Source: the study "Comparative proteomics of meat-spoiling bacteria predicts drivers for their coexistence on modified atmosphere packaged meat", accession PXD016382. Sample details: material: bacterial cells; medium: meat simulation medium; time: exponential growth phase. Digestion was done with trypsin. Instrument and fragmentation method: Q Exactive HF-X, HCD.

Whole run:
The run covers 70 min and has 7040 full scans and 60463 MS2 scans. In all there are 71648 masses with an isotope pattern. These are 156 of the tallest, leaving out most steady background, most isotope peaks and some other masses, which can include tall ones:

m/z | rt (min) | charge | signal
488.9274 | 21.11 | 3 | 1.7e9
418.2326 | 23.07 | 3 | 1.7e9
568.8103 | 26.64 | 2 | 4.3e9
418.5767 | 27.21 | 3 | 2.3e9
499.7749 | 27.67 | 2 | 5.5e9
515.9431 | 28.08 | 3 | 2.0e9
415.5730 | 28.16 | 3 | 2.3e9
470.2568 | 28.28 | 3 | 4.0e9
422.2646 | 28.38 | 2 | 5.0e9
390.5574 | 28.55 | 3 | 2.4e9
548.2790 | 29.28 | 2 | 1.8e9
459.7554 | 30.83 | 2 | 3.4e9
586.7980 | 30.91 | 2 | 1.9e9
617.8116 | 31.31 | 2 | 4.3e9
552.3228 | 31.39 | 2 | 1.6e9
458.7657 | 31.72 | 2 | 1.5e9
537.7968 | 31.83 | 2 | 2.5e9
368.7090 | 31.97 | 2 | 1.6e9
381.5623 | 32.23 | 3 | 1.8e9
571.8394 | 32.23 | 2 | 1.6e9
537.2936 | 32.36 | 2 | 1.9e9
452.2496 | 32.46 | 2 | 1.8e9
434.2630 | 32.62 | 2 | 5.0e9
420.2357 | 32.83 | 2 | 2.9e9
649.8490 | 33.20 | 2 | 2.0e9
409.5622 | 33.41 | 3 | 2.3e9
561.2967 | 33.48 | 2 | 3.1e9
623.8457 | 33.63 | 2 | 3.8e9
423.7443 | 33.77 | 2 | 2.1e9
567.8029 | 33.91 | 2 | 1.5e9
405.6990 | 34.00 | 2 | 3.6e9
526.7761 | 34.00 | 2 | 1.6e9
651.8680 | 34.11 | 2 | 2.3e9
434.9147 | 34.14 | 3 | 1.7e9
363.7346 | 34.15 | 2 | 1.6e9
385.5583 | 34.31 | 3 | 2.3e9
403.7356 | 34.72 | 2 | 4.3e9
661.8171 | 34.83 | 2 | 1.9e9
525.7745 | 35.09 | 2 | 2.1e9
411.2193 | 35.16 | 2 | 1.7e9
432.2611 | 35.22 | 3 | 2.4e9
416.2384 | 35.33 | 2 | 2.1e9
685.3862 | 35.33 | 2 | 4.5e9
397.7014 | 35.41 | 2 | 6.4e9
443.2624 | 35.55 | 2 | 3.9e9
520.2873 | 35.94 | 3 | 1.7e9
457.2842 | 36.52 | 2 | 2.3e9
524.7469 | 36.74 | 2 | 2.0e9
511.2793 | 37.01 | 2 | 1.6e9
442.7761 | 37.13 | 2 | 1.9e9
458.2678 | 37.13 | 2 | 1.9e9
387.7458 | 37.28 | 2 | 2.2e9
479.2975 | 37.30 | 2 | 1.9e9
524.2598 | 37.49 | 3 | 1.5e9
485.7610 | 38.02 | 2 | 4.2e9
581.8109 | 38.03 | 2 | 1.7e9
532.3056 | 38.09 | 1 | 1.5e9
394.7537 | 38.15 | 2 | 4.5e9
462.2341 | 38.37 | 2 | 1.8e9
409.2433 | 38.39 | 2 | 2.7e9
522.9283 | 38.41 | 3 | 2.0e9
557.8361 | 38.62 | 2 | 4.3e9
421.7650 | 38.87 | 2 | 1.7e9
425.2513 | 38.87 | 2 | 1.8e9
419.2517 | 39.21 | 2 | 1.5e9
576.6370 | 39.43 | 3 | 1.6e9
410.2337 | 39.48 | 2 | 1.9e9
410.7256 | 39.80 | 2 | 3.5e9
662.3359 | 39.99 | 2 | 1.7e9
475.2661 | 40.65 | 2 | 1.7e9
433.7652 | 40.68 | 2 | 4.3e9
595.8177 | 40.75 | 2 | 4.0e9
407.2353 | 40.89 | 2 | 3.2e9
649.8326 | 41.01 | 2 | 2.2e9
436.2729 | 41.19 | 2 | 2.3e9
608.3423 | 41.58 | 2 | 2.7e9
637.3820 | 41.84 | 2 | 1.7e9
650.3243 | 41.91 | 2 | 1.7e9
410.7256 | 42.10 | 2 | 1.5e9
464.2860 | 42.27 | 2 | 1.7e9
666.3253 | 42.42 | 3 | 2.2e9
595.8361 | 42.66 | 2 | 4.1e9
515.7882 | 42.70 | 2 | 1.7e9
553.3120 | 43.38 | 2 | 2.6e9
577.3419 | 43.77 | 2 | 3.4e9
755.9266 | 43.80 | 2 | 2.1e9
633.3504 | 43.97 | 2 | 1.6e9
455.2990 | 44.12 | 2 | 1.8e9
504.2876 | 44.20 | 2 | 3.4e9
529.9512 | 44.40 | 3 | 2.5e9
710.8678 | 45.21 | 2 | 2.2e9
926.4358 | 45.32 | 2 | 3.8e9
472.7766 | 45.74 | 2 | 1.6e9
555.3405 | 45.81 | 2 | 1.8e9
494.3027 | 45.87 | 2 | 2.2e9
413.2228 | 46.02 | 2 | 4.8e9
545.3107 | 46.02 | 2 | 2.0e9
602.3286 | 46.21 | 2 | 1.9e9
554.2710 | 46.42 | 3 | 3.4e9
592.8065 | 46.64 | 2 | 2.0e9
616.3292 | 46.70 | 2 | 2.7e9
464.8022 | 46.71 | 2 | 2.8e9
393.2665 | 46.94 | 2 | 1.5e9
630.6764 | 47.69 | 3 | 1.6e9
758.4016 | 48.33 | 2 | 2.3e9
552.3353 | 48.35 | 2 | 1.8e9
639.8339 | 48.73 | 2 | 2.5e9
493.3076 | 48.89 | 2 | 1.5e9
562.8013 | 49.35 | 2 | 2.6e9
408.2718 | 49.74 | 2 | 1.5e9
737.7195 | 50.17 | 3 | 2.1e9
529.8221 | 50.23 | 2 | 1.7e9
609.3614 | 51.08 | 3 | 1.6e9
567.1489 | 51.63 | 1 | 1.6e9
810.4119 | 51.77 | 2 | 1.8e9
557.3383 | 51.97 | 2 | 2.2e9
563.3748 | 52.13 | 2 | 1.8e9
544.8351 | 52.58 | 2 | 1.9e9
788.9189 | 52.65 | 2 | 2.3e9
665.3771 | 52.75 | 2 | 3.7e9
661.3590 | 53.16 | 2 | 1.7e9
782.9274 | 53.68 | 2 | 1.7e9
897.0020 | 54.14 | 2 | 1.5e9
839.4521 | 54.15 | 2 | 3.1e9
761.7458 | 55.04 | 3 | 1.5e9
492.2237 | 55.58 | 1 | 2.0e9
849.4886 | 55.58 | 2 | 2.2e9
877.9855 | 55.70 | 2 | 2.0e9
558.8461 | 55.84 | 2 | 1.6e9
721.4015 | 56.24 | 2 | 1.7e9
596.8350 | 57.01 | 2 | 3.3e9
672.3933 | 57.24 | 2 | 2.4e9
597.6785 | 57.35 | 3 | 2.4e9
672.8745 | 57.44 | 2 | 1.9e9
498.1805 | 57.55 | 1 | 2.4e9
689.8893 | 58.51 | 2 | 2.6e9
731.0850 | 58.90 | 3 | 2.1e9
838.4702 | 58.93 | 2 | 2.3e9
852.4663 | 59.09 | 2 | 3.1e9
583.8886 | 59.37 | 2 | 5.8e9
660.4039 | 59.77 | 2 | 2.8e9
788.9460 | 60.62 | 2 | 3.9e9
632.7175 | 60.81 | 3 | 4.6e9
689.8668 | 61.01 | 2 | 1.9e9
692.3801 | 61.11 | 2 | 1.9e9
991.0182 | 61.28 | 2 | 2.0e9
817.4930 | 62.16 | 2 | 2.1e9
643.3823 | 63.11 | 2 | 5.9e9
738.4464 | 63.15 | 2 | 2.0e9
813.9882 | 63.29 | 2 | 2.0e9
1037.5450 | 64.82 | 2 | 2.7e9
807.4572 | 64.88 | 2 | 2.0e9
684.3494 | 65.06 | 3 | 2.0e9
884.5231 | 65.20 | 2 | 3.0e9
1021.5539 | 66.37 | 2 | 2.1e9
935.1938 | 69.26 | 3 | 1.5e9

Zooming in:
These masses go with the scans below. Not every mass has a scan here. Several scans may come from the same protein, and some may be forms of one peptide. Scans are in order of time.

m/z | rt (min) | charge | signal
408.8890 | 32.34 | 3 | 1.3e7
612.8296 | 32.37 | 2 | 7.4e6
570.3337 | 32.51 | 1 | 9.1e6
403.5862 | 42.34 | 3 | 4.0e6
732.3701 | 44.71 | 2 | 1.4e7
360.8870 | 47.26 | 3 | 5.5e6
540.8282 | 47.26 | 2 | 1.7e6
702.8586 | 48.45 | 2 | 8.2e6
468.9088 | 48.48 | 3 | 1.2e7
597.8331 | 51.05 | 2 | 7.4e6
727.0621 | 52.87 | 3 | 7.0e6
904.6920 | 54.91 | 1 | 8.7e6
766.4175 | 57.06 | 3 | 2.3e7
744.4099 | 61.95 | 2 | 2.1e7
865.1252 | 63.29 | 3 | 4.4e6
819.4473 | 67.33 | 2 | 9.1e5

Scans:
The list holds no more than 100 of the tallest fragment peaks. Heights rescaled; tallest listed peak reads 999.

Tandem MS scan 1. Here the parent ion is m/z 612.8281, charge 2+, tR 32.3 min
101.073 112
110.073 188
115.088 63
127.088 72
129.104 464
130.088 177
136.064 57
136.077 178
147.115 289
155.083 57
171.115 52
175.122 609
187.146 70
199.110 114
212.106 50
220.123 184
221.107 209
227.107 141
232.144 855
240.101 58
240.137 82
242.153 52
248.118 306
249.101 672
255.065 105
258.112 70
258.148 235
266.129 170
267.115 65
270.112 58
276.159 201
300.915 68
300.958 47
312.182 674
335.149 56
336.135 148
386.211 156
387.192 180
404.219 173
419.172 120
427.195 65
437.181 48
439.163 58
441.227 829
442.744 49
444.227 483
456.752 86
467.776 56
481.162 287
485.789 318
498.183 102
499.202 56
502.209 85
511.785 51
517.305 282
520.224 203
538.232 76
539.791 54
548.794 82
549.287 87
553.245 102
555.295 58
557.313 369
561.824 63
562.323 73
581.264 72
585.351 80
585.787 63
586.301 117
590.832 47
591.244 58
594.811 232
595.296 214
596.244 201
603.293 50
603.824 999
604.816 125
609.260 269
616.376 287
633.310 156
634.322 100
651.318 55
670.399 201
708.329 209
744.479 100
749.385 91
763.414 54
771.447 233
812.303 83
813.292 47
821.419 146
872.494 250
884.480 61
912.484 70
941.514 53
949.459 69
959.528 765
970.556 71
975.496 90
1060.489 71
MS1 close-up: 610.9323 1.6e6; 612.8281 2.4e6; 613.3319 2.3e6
Leading candidate: QHSTTILPDGR
Confidence: confident
Fragment matches:
m/z 603.82: precursor-H2O++
m/z 232.14: y2
m/z 959.53: y9
m/z 249.10: b2-NH3
m/z 175.12: y1
m/z 444.23: y4
m/z 557.31: y5
m/z 248.12: b2-H2O
m/z 872.49: y8
m/z 771.45: y7
m/z 670.40: y6
m/z 110.07: immonium H
m/z 266.13: b2
m/z 336.14: b3-NH3
m/z 101.07: a1
m/z 975.50: b9-H2O
m/z 548.79: y10++
m/z 538.23: b5-NH3
m/z 270.11: internal-PDG
m/z 335.15: b3-H2O
m/z 651.32: b6-NH3
m/z 763.41: b7-H2O
m/z 539.79: y10-H2O++
m/z 941.51: y9-H2O
m/z 437.18: b4-NH3

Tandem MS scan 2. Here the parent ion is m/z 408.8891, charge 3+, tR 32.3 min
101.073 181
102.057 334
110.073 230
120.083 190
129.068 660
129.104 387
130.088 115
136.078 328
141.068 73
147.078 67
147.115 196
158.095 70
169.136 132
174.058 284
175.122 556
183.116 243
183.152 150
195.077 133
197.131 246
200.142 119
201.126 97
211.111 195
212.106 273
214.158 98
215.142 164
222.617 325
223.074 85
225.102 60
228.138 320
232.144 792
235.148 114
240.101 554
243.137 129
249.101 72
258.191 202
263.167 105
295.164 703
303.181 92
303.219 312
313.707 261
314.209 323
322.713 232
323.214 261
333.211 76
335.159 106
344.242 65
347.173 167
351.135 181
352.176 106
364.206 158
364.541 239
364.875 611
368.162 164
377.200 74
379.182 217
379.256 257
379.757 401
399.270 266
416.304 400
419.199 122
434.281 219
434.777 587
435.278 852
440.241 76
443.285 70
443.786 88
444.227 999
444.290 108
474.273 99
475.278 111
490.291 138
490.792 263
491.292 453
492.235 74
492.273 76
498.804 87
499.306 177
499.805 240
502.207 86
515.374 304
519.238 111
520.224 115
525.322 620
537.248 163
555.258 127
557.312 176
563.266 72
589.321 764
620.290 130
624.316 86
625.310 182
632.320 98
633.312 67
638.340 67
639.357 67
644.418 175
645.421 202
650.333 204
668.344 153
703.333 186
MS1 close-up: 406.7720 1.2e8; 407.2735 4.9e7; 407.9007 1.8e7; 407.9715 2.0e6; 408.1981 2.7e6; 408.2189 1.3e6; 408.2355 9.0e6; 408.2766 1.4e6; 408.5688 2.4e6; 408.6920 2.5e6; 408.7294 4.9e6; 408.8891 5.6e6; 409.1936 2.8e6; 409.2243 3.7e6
Same neutral mass as scan 1, in a different charge state and at about the same time. The peaks in common include that scan's y1, y2, y4 and y5.
Leading candidate: QHSTTILPDGR
Confidence: confident
Fragment matches:
m/z 444.23: y4
m/z 232.14: y2
m/z 175.12: y1
m/z 222.62: y4++
m/z 110.07: immonium H
m/z 650.33: b6-H2O
m/z 101.07: a1
m/z 557.31: y5
m/z 347.17: y3
m/z 537.25: b5-H2O
m/z 668.34: b6
m/z 555.26: b5
m/z 249.10: b2-NH3
m/z 158.10: y1-NH3

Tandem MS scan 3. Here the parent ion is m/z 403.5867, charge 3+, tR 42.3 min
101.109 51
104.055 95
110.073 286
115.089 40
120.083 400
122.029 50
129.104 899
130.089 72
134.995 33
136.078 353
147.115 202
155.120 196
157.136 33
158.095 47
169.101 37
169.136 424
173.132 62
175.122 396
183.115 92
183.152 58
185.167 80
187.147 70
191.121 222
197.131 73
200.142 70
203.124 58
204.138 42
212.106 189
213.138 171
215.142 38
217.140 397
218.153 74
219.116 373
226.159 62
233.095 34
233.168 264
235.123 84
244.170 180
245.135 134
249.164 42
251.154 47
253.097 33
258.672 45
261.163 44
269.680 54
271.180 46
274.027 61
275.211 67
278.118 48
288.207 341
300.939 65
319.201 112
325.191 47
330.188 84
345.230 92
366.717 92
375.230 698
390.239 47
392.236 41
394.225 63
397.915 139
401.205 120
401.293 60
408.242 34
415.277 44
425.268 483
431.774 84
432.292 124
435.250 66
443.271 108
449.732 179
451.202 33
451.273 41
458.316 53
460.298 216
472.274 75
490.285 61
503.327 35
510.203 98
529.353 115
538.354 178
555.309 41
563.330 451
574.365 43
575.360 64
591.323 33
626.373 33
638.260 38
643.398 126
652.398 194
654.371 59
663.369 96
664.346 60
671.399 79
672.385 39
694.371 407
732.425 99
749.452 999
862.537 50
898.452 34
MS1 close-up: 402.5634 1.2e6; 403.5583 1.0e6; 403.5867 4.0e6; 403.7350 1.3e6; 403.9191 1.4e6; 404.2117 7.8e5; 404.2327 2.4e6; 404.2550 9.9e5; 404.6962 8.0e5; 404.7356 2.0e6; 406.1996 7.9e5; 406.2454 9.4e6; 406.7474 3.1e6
Leading candidate: KAFIPNIHIR
Confidence: confident
Fragment matches:
m/z 749.45: y6
m/z 375.23: y6++
m/z 425.27: y3
m/z 120.08: immonium F
m/z 175.12: y1
m/z 288.21: y2
m/z 110.07: immonium H
m/z 460.30: b4
m/z 652.40: y5
m/z 538.35: y4
m/z 213.14: y3++
m/z 643.40: a6
m/z 443.27: b4-NH3
m/z 732.43: y6-NH3
m/z 366.72: y6-NH3++
m/z 183.12: b2-NH3
m/z 431.77: y7++
m/z 330.19: b3-NH3
m/z 671.40: b6
m/z 200.14: b2
m/z 654.37: b6-NH3
m/z 269.68: y4++
m/z 101.11: a1
m/z 862.54: y7
m/z 325.19: internal-IPN
m/z 158.10: y1-NH3
m/z 271.18: y2-NH3
m/z 408.24: y3-NH3

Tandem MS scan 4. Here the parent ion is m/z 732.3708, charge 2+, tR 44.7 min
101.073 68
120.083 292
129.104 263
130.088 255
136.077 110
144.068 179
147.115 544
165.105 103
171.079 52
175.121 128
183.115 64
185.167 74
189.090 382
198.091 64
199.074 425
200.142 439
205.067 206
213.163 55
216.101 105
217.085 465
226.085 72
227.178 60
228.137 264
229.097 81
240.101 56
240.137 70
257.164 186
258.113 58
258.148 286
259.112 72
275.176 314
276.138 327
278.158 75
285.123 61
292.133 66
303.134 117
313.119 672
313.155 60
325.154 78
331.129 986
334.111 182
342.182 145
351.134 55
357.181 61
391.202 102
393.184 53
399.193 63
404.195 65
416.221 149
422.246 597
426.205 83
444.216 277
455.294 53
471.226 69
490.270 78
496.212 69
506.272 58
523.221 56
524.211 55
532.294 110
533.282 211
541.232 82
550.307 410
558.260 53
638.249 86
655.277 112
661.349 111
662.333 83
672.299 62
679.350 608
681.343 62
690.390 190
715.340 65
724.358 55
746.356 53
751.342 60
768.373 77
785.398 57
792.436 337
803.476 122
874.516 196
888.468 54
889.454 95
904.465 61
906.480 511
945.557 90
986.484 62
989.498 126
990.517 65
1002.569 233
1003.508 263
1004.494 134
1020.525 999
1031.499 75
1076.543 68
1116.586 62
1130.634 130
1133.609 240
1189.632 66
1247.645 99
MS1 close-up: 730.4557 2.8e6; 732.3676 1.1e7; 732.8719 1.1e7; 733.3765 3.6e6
Leading candidate: DTNLNNLEQFQK
Confidence: confident
Fragment matches:
m/z 1020.53: y8
m/z 331.13: b3
m/z 313.12: b3-H2O
m/z 679.35: y5
m/z 422.25: y3
m/z 147.12: y1
m/z 906.48: y7
m/z 217.09: b2
m/z 200.14: internal-NL-CO
m/z 199.07: b2-H2O
m/z 550.31: y4
m/z 189.09: a2
m/z 792.44: y6
m/z 276.14: internal-QF
m/z 275.18: y2
m/z 120.08: immonium F
m/z 258.15: y2-NH3
m/z 444.22: b4
m/z 228.14: internal-NL
m/z 129.10: y1-H2O
m/z 130.09: y1-NH3
m/z 1133.61: y9
m/z 533.28: y4-NH3
m/z 257.16: y2-H2O
m/z 416.22: a4
m/z 342.18: internal-NLN
m/z 303.13: a3
m/z 655.28: b6-NH3
m/z 532.29: y4-H2O
m/z 216.10: internal-TN
m/z 1247.65: y10
m/z 889.45: y7-NH3
m/z 426.21: b4-H2O
m/z 541.23: b5-NH3
m/z 229.10: internal-NN
m/z 471.23: internal-NNLE
m/z 101.07: immonium Q
m/z 198.09: internal-TN-H2O
m/z 1116.59: y9-NH3
m/z 672.30: b6
m/z 357.18: internal-NLE
m/z 258.11: internal-EQ
m/z 240.10: internal-EQ-H2O
m/z 888.47: y7-H2O
m/z 558.26: b5

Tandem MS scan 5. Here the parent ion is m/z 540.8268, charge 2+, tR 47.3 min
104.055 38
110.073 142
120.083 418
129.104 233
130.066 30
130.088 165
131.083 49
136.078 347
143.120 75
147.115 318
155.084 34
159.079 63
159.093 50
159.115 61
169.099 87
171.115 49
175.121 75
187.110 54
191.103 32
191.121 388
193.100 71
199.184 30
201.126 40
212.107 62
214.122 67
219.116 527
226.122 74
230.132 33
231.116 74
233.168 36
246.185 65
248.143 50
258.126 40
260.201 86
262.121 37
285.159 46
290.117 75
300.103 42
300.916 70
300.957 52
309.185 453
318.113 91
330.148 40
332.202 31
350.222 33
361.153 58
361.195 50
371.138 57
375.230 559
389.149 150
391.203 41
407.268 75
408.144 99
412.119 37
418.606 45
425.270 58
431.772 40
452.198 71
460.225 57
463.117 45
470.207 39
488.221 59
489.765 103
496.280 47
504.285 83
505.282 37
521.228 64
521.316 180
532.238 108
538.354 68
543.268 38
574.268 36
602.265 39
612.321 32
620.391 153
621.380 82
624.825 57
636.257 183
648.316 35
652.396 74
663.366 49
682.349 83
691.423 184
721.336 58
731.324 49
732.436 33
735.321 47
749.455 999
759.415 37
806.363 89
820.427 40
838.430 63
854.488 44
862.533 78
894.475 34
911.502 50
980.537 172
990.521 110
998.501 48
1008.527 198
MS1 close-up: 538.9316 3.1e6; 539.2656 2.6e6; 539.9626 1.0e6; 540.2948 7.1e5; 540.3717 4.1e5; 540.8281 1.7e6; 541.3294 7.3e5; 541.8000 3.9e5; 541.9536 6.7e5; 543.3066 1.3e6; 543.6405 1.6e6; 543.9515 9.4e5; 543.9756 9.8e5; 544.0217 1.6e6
Relative to scan 3, the neutral mass is about 128.10 Da lighter. The peaks in common include that scan's y1, y3, y4, y5, y6, y6++, y7 and y7++. Shifted by that mass: that scan's b4 to 332.20 (b3 here).
Leading candidate: AFIPNIHIR
Confidence: confident
Fragment matches:
m/z 749.46: y6
m/z 375.23: y6++
m/z 219.12: b2
m/z 120.08: immonium F
m/z 191.12: a2
m/z 110.07: immonium H
m/z 862.53: y7
m/z 175.12: y1
m/z 652.40: y5
m/z 538.35: y4
m/z 425.27: y3
m/z 431.77: y7++
m/z 732.44: y6-NH3
m/z 332.20: b3

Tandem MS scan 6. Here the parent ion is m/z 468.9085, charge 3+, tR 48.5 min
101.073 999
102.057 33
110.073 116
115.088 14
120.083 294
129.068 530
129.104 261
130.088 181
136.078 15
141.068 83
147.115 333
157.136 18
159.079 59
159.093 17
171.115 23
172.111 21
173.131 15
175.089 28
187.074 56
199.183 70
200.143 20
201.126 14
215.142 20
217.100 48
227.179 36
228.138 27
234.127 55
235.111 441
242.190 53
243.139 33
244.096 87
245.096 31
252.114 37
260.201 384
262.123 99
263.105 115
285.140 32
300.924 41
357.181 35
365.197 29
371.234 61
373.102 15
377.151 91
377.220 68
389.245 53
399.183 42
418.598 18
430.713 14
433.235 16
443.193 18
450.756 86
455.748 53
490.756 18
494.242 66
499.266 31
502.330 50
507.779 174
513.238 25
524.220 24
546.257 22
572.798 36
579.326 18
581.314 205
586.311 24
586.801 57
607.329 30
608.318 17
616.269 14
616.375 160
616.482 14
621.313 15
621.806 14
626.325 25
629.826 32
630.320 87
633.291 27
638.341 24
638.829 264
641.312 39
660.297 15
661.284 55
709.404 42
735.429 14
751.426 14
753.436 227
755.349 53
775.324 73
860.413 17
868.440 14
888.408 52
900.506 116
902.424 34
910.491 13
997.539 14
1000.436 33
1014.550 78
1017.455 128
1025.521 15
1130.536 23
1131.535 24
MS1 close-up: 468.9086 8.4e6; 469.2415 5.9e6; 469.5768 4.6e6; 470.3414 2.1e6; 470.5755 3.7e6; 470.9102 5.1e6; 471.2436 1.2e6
Leading candidate: GADFNFHNIELK
Confidence: confident
Fragment matches:
m/z 101.07: a2
m/z 129.07: b2
m/z 235.11: internal-DF-CO
m/z 260.20: y2
m/z 147.12: y1
m/z 120.08: immonium F
m/z 638.83: y10++
m/z 129.10: y1-H2O
m/z 753.44: y6
m/z 581.31: y9++
m/z 130.09: y1-NH3
m/z 507.78: y8++
m/z 616.38: y5
m/z 900.51: y7
m/z 110.07: immonium H
m/z 263.11: internal-DF
m/z 262.12: internal-FN
m/z 377.15: internal-DFN
m/z 630.32: y10-NH3++
m/z 244.10: b3
m/z 450.76: y7++
m/z 1014.55: y8
m/z 377.22: y6++
m/z 494.24: internal-HNIE
m/z 371.23: y3-H2O
m/z 159.08: internal-AD-CO
m/z 187.07: internal-AD
m/z 234.13: internal-FN-CO
m/z 389.25: y3
m/z 242.19: y2-H2O
m/z 502.33: y4
m/z 399.18: internal-NFH
m/z 252.11: internal-HN
m/z 572.80: y9-NH3++
m/z 357.18: internal-NIE
m/z 243.14: internal-IE
m/z 102.06: immonium E
m/z 629.83: y10-H2O++
m/z 285.14: internal-FH
m/z 499.27: y8-NH3++
m/z 365.20: internal-HNI
m/z 228.14: internal-NI
m/z 524.22: internal-DFNF
m/z 546.26: internal-FNFH
m/z 215.14: internal-IE-CO
m/z 200.14: internal-NI-CO
m/z 443.19: b8-H2O++
m/z 735.43: y6-H2O

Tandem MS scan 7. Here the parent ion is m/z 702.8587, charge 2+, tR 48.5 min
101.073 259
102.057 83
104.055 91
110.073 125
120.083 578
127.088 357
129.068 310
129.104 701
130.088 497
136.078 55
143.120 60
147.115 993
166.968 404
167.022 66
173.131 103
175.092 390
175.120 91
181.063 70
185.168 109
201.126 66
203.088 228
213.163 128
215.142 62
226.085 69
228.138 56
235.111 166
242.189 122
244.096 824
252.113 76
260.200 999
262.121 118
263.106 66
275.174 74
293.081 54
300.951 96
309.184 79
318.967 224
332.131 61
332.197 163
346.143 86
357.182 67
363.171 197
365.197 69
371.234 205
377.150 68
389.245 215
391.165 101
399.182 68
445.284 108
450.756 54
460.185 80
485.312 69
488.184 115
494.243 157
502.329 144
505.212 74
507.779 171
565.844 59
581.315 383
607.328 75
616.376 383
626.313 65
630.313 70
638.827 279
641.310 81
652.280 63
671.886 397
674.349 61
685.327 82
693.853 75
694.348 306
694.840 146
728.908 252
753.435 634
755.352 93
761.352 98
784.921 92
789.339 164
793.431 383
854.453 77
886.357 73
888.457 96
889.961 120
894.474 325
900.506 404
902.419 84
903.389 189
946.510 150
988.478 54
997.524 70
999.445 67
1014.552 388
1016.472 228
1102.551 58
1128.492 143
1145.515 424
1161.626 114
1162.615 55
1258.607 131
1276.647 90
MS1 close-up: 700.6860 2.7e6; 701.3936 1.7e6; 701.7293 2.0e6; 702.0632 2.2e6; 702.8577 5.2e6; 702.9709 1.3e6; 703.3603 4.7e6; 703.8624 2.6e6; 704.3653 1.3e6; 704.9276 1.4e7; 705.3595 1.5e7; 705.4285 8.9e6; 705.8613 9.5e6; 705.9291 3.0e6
The same neutral mass as scan 6, at another charge and at about the same time. Shared peaks include scan 6's y5, y6, y7, y7++, y8, y8++, y9++ and y10++.
Leading candidate: GADFNFHNIELK
Confidence: confident
Fragment matches:
m/z 260.20: y2
m/z 147.12: y1
m/z 244.10: b3
m/z 129.10: y1-H2O
m/z 753.44: y6
m/z 120.08: immonium F
m/z 130.09: y1-NH3
m/z 1145.52: b10
m/z 900.51: y7
m/z 1014.55: y8
m/z 581.32: y9++
m/z 616.38: y5
m/z 129.07: b2
m/z 694.35: precursor-NH3++
m/z 638.83: y10++
m/z 101.07: a2
m/z 1016.47: b9
m/z 389.25: y3
m/z 371.23: y3-H2O
m/z 363.17: a4
m/z 903.39: b8
m/z 507.78: y8++
m/z 235.11: internal-DF-CO
m/z 789.34: b7
m/z 494.24: internal-HNIE
m/z 502.33: y4
m/z 1128.49: b10-NH3
m/z 1258.61: b11
m/z 110.07: immonium H
m/z 242.19: y2-H2O
m/z 262.12: internal-FN
m/z 488.18: b5-NH3
m/z 1161.63: y9
m/z 391.17: b4
m/z 761.35: a7
m/z 1276.65: y10
m/z 102.06: immonium E
m/z 252.11: internal-HN
m/z 693.85: precursor-H2O++
m/z 505.21: b5
m/z 886.36: b8-NH3
m/z 997.52: y8-NH3
m/z 630.31: y10-NH3++
m/z 226.09: b3-H2O
m/z 365.20: internal-HNI
m/z 377.15: internal-DFN
m/z 399.18: internal-NFH
m/z 999.45: b9-NH3
m/z 357.18: internal-NIE
m/z 263.11: internal-DF
m/z 652.28: b6
m/z 674.35: y11++
m/z 228.14: internal-NI
m/z 988.48: a9
m/z 450.76: y7++

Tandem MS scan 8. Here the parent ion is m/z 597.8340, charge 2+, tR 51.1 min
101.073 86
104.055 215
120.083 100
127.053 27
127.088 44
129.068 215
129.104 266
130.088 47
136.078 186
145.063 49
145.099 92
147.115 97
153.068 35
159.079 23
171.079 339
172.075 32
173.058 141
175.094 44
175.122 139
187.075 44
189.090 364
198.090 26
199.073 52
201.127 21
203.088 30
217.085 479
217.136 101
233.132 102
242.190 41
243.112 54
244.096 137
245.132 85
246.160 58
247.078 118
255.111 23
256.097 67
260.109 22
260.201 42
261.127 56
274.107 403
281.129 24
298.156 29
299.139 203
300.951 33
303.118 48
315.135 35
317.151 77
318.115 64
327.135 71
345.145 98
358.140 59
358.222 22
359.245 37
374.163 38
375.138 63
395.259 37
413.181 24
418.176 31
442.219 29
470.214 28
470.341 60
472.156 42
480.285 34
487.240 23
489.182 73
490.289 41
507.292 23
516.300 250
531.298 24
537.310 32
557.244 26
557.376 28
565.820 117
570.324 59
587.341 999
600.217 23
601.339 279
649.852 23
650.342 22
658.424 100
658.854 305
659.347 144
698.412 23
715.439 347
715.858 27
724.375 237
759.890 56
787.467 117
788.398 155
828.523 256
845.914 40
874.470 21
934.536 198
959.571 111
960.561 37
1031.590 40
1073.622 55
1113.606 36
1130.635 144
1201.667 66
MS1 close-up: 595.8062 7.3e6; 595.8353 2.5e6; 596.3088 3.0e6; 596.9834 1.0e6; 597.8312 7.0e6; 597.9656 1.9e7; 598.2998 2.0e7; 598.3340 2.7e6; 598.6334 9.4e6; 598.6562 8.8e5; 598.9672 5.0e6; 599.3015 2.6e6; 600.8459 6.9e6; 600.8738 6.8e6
Leading candidate: YPFETSPLIK
Confidence: fairly confident
Fragment matches:
m/z 129.10: y1-H2O
m/z 516.30: y9++
m/z 934.54: y8
m/z 136.08: immonium Y
m/z 787.47: y7
m/z 233.13: a2
m/z 120.08: immonium F
m/z 658.42: y6
m/z 147.12: y1
m/z 470.34: y4
m/z 261.13: b2
m/z 130.09: y1-NH3
m/z 260.20: y2
m/z 242.19: y2-H2O
m/z 1031.59: y9
m/z 557.38: y5
m/z 507.29: y9-H2O++
Probably co-isolated: TDGAMDAGNMLKPMLAR (3+, m/z 597.97): y1 175.12, b2 217.09, y2 246.16, b3 274.11, b4 345.15, y3 359.25, y4 490.29, y5 587.34, y6 715.44, y7 828.52, y8 959.57, y10 1130.64, y11 1201.67

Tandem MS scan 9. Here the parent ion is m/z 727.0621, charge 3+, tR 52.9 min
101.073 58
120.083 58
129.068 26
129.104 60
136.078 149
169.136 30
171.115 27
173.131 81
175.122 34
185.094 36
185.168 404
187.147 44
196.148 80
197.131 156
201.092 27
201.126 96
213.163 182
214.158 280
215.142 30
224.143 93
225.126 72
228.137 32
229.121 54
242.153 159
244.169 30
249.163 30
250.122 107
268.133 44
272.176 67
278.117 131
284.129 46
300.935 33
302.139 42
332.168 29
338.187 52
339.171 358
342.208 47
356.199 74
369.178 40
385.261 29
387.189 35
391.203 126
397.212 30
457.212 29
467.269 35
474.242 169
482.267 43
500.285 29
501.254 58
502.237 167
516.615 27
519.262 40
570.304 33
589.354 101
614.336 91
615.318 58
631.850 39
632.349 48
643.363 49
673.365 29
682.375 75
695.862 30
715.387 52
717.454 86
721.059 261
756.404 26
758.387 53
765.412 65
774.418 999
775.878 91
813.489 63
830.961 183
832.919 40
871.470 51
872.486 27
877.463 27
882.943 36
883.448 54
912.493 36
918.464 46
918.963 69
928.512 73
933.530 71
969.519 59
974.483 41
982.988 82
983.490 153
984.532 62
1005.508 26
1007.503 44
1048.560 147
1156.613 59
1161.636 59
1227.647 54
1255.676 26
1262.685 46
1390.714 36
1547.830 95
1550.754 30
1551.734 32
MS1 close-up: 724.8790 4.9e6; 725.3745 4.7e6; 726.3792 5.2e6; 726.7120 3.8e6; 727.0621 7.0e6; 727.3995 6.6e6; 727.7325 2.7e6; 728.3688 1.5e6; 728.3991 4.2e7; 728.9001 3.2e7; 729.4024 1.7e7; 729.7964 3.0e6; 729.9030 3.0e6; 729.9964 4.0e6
Leading candidate: QLNYLPSTTIDTDKGFLPR
Confidence: confident
Fragment matches:
m/z 774.42: y14++
m/z 339.17: b3-NH3
m/z 214.16: a2
m/z 721.06: precursor-H2O+++
m/z 830.96: y15++
m/z 502.24: b4-NH3
m/z 242.15: b2
m/z 197.13: internal-TI-H2O
m/z 136.08: immonium Y
m/z 1048.56: y9
m/z 278.12: internal-NY
m/z 391.20: internal-LNY
m/z 250.12: internal-NY-CO
m/z 589.35: y5
m/z 201.13: internal-ID-CO
m/z 1547.83: y14
m/z 224.14: b2-H2O
m/z 614.34: b5-H2O
m/z 717.45: y6
m/z 682.38: y12++
m/z 356.20: b3
m/z 225.13: b2-NH3
m/z 933.53: y8
m/z 272.18: y2
m/z 765.41: y14-H2O++
m/z 1161.64: y10
m/z 969.52: y17++
m/z 120.08: immonium F
m/z 101.07: a1
m/z 615.32: b5-NH3
m/z 501.25: b4-H2O
m/z 229.12: internal-ID
m/z 338.19: b3-H2O
m/z 632.35: b5
m/z 1262.69: y11
m/z 187.15: internal-TI-CO
m/z 519.26: b4
m/z 631.85: y11++
m/z 912.49: y16++
m/z 185.09: internal-PS
m/z 467.27: y8++
m/z 175.12: y1
m/z 228.14: internal-LN
m/z 215.14: internal-TI
m/z 673.37: y12-H2O++
m/z 385.26: y3

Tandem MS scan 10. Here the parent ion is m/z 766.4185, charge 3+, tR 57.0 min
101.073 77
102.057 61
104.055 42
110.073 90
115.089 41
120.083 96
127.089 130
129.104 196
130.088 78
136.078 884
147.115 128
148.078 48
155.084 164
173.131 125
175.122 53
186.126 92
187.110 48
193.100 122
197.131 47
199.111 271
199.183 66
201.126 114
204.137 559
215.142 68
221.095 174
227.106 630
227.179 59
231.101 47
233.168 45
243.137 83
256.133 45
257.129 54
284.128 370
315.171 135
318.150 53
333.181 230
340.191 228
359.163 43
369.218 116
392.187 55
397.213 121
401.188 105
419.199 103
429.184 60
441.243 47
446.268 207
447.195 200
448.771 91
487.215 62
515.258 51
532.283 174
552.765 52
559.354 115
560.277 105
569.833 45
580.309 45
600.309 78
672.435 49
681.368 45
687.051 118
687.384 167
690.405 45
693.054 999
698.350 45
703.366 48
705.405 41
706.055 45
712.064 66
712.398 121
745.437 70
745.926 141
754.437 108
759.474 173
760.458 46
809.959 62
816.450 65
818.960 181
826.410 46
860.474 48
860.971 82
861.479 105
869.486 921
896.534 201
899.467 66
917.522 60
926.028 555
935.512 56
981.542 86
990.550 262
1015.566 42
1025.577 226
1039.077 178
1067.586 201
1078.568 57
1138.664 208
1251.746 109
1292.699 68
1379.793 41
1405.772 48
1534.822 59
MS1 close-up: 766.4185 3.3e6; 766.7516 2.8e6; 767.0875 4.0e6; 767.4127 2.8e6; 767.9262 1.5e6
Leading candidate: YGPEITEQQLLEHSLLLEGK
Confidence: confident
Fragment matches:
m/z 693.05: y18+++
m/z 869.49: y15++
m/z 136.08: immonium Y
m/z 227.11: internal-PE
m/z 204.14: y2
m/z 926.03: y16++
m/z 284.13: internal-GPE
m/z 199.11: internal-PE-CO
m/z 990.55: y17++
m/z 333.18: y3
m/z 340.19: internal-PEI
m/z 1025.58: y9
m/z 1138.66: y10
m/z 446.27: y4
m/z 1067.59: y19++
m/z 896.53: y8
m/z 447.20: b4
m/z 129.10: y1-H2O
m/z 818.96: y14++
m/z 1039.08: y18++
m/z 532.28: a5
m/z 221.10: b2
m/z 759.47: y7
m/z 155.08: internal-GP
m/z 745.93: y13-NH3++
m/z 315.17: y3-H2O
m/z 127.09: internal-GP-CO
m/z 147.12: y1
m/z 173.13: internal-SL-CO
m/z 193.10: a2
m/z 397.21: internal-GPEI
m/z 712.40: y19+++ M+1
m/z 559.35: y5
m/z 201.13: internal-SL
m/z 1251.75: y11
m/z 754.44: y13++
m/z 861.48: y15-NH3++ M+1
m/z 560.28: b5
m/z 419.20: a4
m/z 186.13: y2-H2O
m/z 448.77: y8++
m/z 110.07: immonium H
m/z 981.54: y17-H2O++
m/z 243.14: internal-EI
m/z 860.97: y15-NH3++
m/z 130.09: y1-NH3
m/z 101.07: immonium Q
m/z 745.44: y13-H2O++
m/z 215.14: internal-IT
m/z 199.18: internal-LL-CO
m/z 712.06: y19+++
m/z 809.96: y14-H2O++
m/z 102.06: immonium E
m/z 429.18: b4-H2O
m/z 917.52: y16-NH3++
m/z 227.18: internal-LL
m/z 257.13: internal-QQ
m/z 318.15: b3
m/z 672.44: y6
m/z 187.11: y2-NH3
m/z 860.47: y15-H2O++
m/z 231.10: internal-TE
m/z 441.24: internal-PEIT
m/z 197.13: internal-IT-H2O
m/z 698.35: internal-PEITEQ
m/z 690.41: y12++
m/z 569.83: y10++
m/z 359.16: internal-TEQ

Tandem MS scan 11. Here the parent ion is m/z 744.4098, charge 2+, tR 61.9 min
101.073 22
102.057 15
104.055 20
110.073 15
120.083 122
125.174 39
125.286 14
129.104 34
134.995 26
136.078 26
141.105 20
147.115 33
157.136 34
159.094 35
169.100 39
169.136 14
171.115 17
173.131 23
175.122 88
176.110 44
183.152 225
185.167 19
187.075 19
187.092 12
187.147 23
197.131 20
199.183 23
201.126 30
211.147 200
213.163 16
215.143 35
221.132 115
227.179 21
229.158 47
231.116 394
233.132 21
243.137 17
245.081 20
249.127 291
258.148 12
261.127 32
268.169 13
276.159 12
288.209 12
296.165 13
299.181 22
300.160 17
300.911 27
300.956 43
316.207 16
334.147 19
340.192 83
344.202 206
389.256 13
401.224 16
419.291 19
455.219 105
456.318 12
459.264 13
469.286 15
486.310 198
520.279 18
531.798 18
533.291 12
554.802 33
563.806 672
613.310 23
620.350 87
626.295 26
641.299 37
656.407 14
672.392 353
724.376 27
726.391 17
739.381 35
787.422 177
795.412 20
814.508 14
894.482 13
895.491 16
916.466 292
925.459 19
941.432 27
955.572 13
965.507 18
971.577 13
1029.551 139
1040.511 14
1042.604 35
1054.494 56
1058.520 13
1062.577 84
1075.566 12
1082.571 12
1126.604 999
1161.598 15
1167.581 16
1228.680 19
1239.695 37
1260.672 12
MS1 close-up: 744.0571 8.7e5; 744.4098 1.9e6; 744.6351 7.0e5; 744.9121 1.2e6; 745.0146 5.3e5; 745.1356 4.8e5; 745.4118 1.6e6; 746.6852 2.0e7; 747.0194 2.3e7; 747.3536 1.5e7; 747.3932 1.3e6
Leading candidate: FTIPLEDWPTIR
Confidence: confident
Fragment matches:
m/z 1126.60: y9
m/z 563.81: y9++
m/z 231.12: b2-H2O
m/z 672.39: y5
m/z 916.47: y7
m/z 249.13: b2
m/z 183.15: internal-IP-CO
m/z 344.20: b3-H2O
m/z 211.15: internal-IP
m/z 486.31: y4
m/z 787.42: y6
m/z 1029.55: y8
m/z 120.08: immonium F
m/z 221.13: a2
m/z 455.22: internal-PLED
m/z 175.12: y1
m/z 620.35: y10++
m/z 340.19: internal-PLE
m/z 1239.70: y10
m/z 641.30: internal-PLEDW
m/z 215.14: internal-TI
m/z 159.09: immonium W
m/z 554.80: y9-H2O++
m/z 187.15: internal-TI-CO
m/z 245.08: internal-ED
m/z 197.13: internal-TI-H2O
m/z 243.14: internal-LE
m/z 102.06: immonium E
m/z 469.29: y4-NH3
m/z 459.26: b4
m/z 389.26: y3
m/z 288.21: y2

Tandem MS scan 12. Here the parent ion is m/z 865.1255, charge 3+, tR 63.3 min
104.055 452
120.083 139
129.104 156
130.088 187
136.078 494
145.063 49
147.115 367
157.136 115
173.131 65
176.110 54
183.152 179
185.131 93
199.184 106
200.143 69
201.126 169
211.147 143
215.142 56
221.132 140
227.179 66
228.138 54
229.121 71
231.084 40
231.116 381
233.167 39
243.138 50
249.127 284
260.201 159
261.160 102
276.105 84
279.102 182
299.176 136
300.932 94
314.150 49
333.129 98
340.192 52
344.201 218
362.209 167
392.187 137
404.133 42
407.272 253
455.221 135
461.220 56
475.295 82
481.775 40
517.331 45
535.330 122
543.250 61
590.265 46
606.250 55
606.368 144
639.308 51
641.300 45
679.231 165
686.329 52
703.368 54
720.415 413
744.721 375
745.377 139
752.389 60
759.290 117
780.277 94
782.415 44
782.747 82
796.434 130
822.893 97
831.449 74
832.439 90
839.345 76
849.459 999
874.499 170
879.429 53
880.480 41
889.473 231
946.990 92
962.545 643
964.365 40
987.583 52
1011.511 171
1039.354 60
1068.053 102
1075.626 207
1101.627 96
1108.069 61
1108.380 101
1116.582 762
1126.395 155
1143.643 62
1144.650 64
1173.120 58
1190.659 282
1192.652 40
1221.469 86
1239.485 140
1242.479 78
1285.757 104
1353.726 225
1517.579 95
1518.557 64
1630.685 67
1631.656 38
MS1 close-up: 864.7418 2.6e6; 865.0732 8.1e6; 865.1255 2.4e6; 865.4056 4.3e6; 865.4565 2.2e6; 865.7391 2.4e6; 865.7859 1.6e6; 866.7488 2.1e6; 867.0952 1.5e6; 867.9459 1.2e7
Leading candidate: FTIPLEDWPTIREDYEIITNK
Confidence: confident
Fragment matches:
m/z 1116.58: b18++
m/z 136.08: immonium Y
m/z 231.12: b2-H2O
m/z 744.72: y18+++
m/z 147.12: y1
m/z 249.13: b2
m/z 889.47: y14++
m/z 344.20: b3-H2O
m/z 130.09: y1-NH3
m/z 1011.51: y16++
m/z 362.21: b3
m/z 129.10: y1-H2O
m/z 221.13: a2
m/z 120.08: immonium F
m/z 455.22: internal-PLED
m/z 796.43: y13++
m/z 1068.05: y17++
m/z 261.16: y2
m/z 946.99: y15++
m/z 475.30: y4
m/z 782.75: y19+++ M+1
m/z 1108.07: b18-NH3++
m/z 1173.12: y19++
m/z 340.19: internal-PLE
m/z 641.30: internal-PLEDW
m/z 782.42: y19+++

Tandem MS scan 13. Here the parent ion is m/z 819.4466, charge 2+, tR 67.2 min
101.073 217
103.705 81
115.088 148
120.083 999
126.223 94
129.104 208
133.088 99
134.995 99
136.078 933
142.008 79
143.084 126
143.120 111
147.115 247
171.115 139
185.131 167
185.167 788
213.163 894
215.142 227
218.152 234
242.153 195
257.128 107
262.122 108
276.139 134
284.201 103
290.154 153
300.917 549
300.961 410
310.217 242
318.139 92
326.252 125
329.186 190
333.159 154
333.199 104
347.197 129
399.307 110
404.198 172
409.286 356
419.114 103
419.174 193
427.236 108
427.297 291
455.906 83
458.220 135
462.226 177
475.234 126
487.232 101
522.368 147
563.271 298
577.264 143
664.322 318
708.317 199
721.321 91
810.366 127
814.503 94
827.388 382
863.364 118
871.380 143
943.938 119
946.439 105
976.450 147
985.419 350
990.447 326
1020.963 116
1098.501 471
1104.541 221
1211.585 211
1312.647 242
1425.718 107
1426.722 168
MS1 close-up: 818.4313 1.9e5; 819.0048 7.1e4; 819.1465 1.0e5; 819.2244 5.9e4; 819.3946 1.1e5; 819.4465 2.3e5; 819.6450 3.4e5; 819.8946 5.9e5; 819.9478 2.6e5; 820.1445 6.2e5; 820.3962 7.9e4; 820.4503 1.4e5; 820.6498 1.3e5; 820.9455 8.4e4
Leading candidate: LVLTIINYMEDWK
Confidence: confident
Fragment matches:
m/z 136.08: immonium Y
m/z 213.16: b2
m/z 185.17: a2
m/z 1098.50: y8
m/z 409.29: b4-H2O
m/z 985.42: y7
m/z 427.30: b4
m/z 147.12: y1
m/z 1312.65: y10
m/z 1211.59: y9
m/z 129.10: y1-H2O
m/z 708.32: y5
m/z 1426.72: y11 M+1
m/z 522.37: b5-H2O
m/z 577.26: y4
m/z 871.38: y6
m/z 326.25: b3
m/z 1425.72: y11
m/z 333.20: y2

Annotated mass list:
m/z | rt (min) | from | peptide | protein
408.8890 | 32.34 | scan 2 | QHSTTILPDGR | DNA mismatch repair protein MutH (A0A291KD57)
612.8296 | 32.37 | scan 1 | QHSTTILPDGR | DNA mismatch repair protein MutH (A0A291KD57)
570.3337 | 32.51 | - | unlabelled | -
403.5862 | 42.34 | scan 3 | KAFIPNIHIR | DNA mismatch repair protein MutH (A0A291KD57)
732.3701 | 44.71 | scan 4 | DTNLNNLEQFQK | DNA mismatch repair protein MutH (A0A291KD57)
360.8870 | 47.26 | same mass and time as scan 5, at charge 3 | AFIPNIHIR | DNA mismatch repair protein MutH (A0A291KD57)
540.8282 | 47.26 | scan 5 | AFIPNIHIR | DNA mismatch repair protein MutH (A0A291KD57)
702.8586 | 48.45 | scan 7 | GADFNFHNIELK | DNA mismatch repair protein MutH (A0A291KD57)
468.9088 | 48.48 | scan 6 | GADFNFHNIELK | DNA mismatch repair protein MutH (A0A291KD57)
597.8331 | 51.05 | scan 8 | YPFETSPLIK | DNA mismatch repair protein MutH (A0A291KD57)
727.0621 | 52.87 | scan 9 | QLNYLPSTTIDTDKGFLPR | DNA mismatch repair protein MutH (A0A291KD57)
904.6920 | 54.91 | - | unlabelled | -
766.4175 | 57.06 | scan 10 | YGPEITEQQLLEHSLLLEGK | DNA mismatch repair protein MutH (A0A291KD57)
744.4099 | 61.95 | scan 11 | FTIPLEDWPTIR | DNA mismatch repair protein MutH (A0A291KD57)
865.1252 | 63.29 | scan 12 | FTIPLEDWPTIREDYEIITNK | DNA mismatch repair protein MutH (A0A291KD57)
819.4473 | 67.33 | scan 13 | LVLTIINYMEDWK | DNA mismatch repair protein MutH (A0A291KD57)

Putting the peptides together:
- Scans 1, 2, 3, 4, 5, 6, 7, 8, 9, 10, 11, 12 and 13: 11 peptides of DNA mismatch repair protein MutH (CNY62_00600, A0A291KD57). These scans cover residues 20-39, 81-92, 116-138, 167-187, 285-303, 313-324, 439-448 and 454-464 of its 483 residues.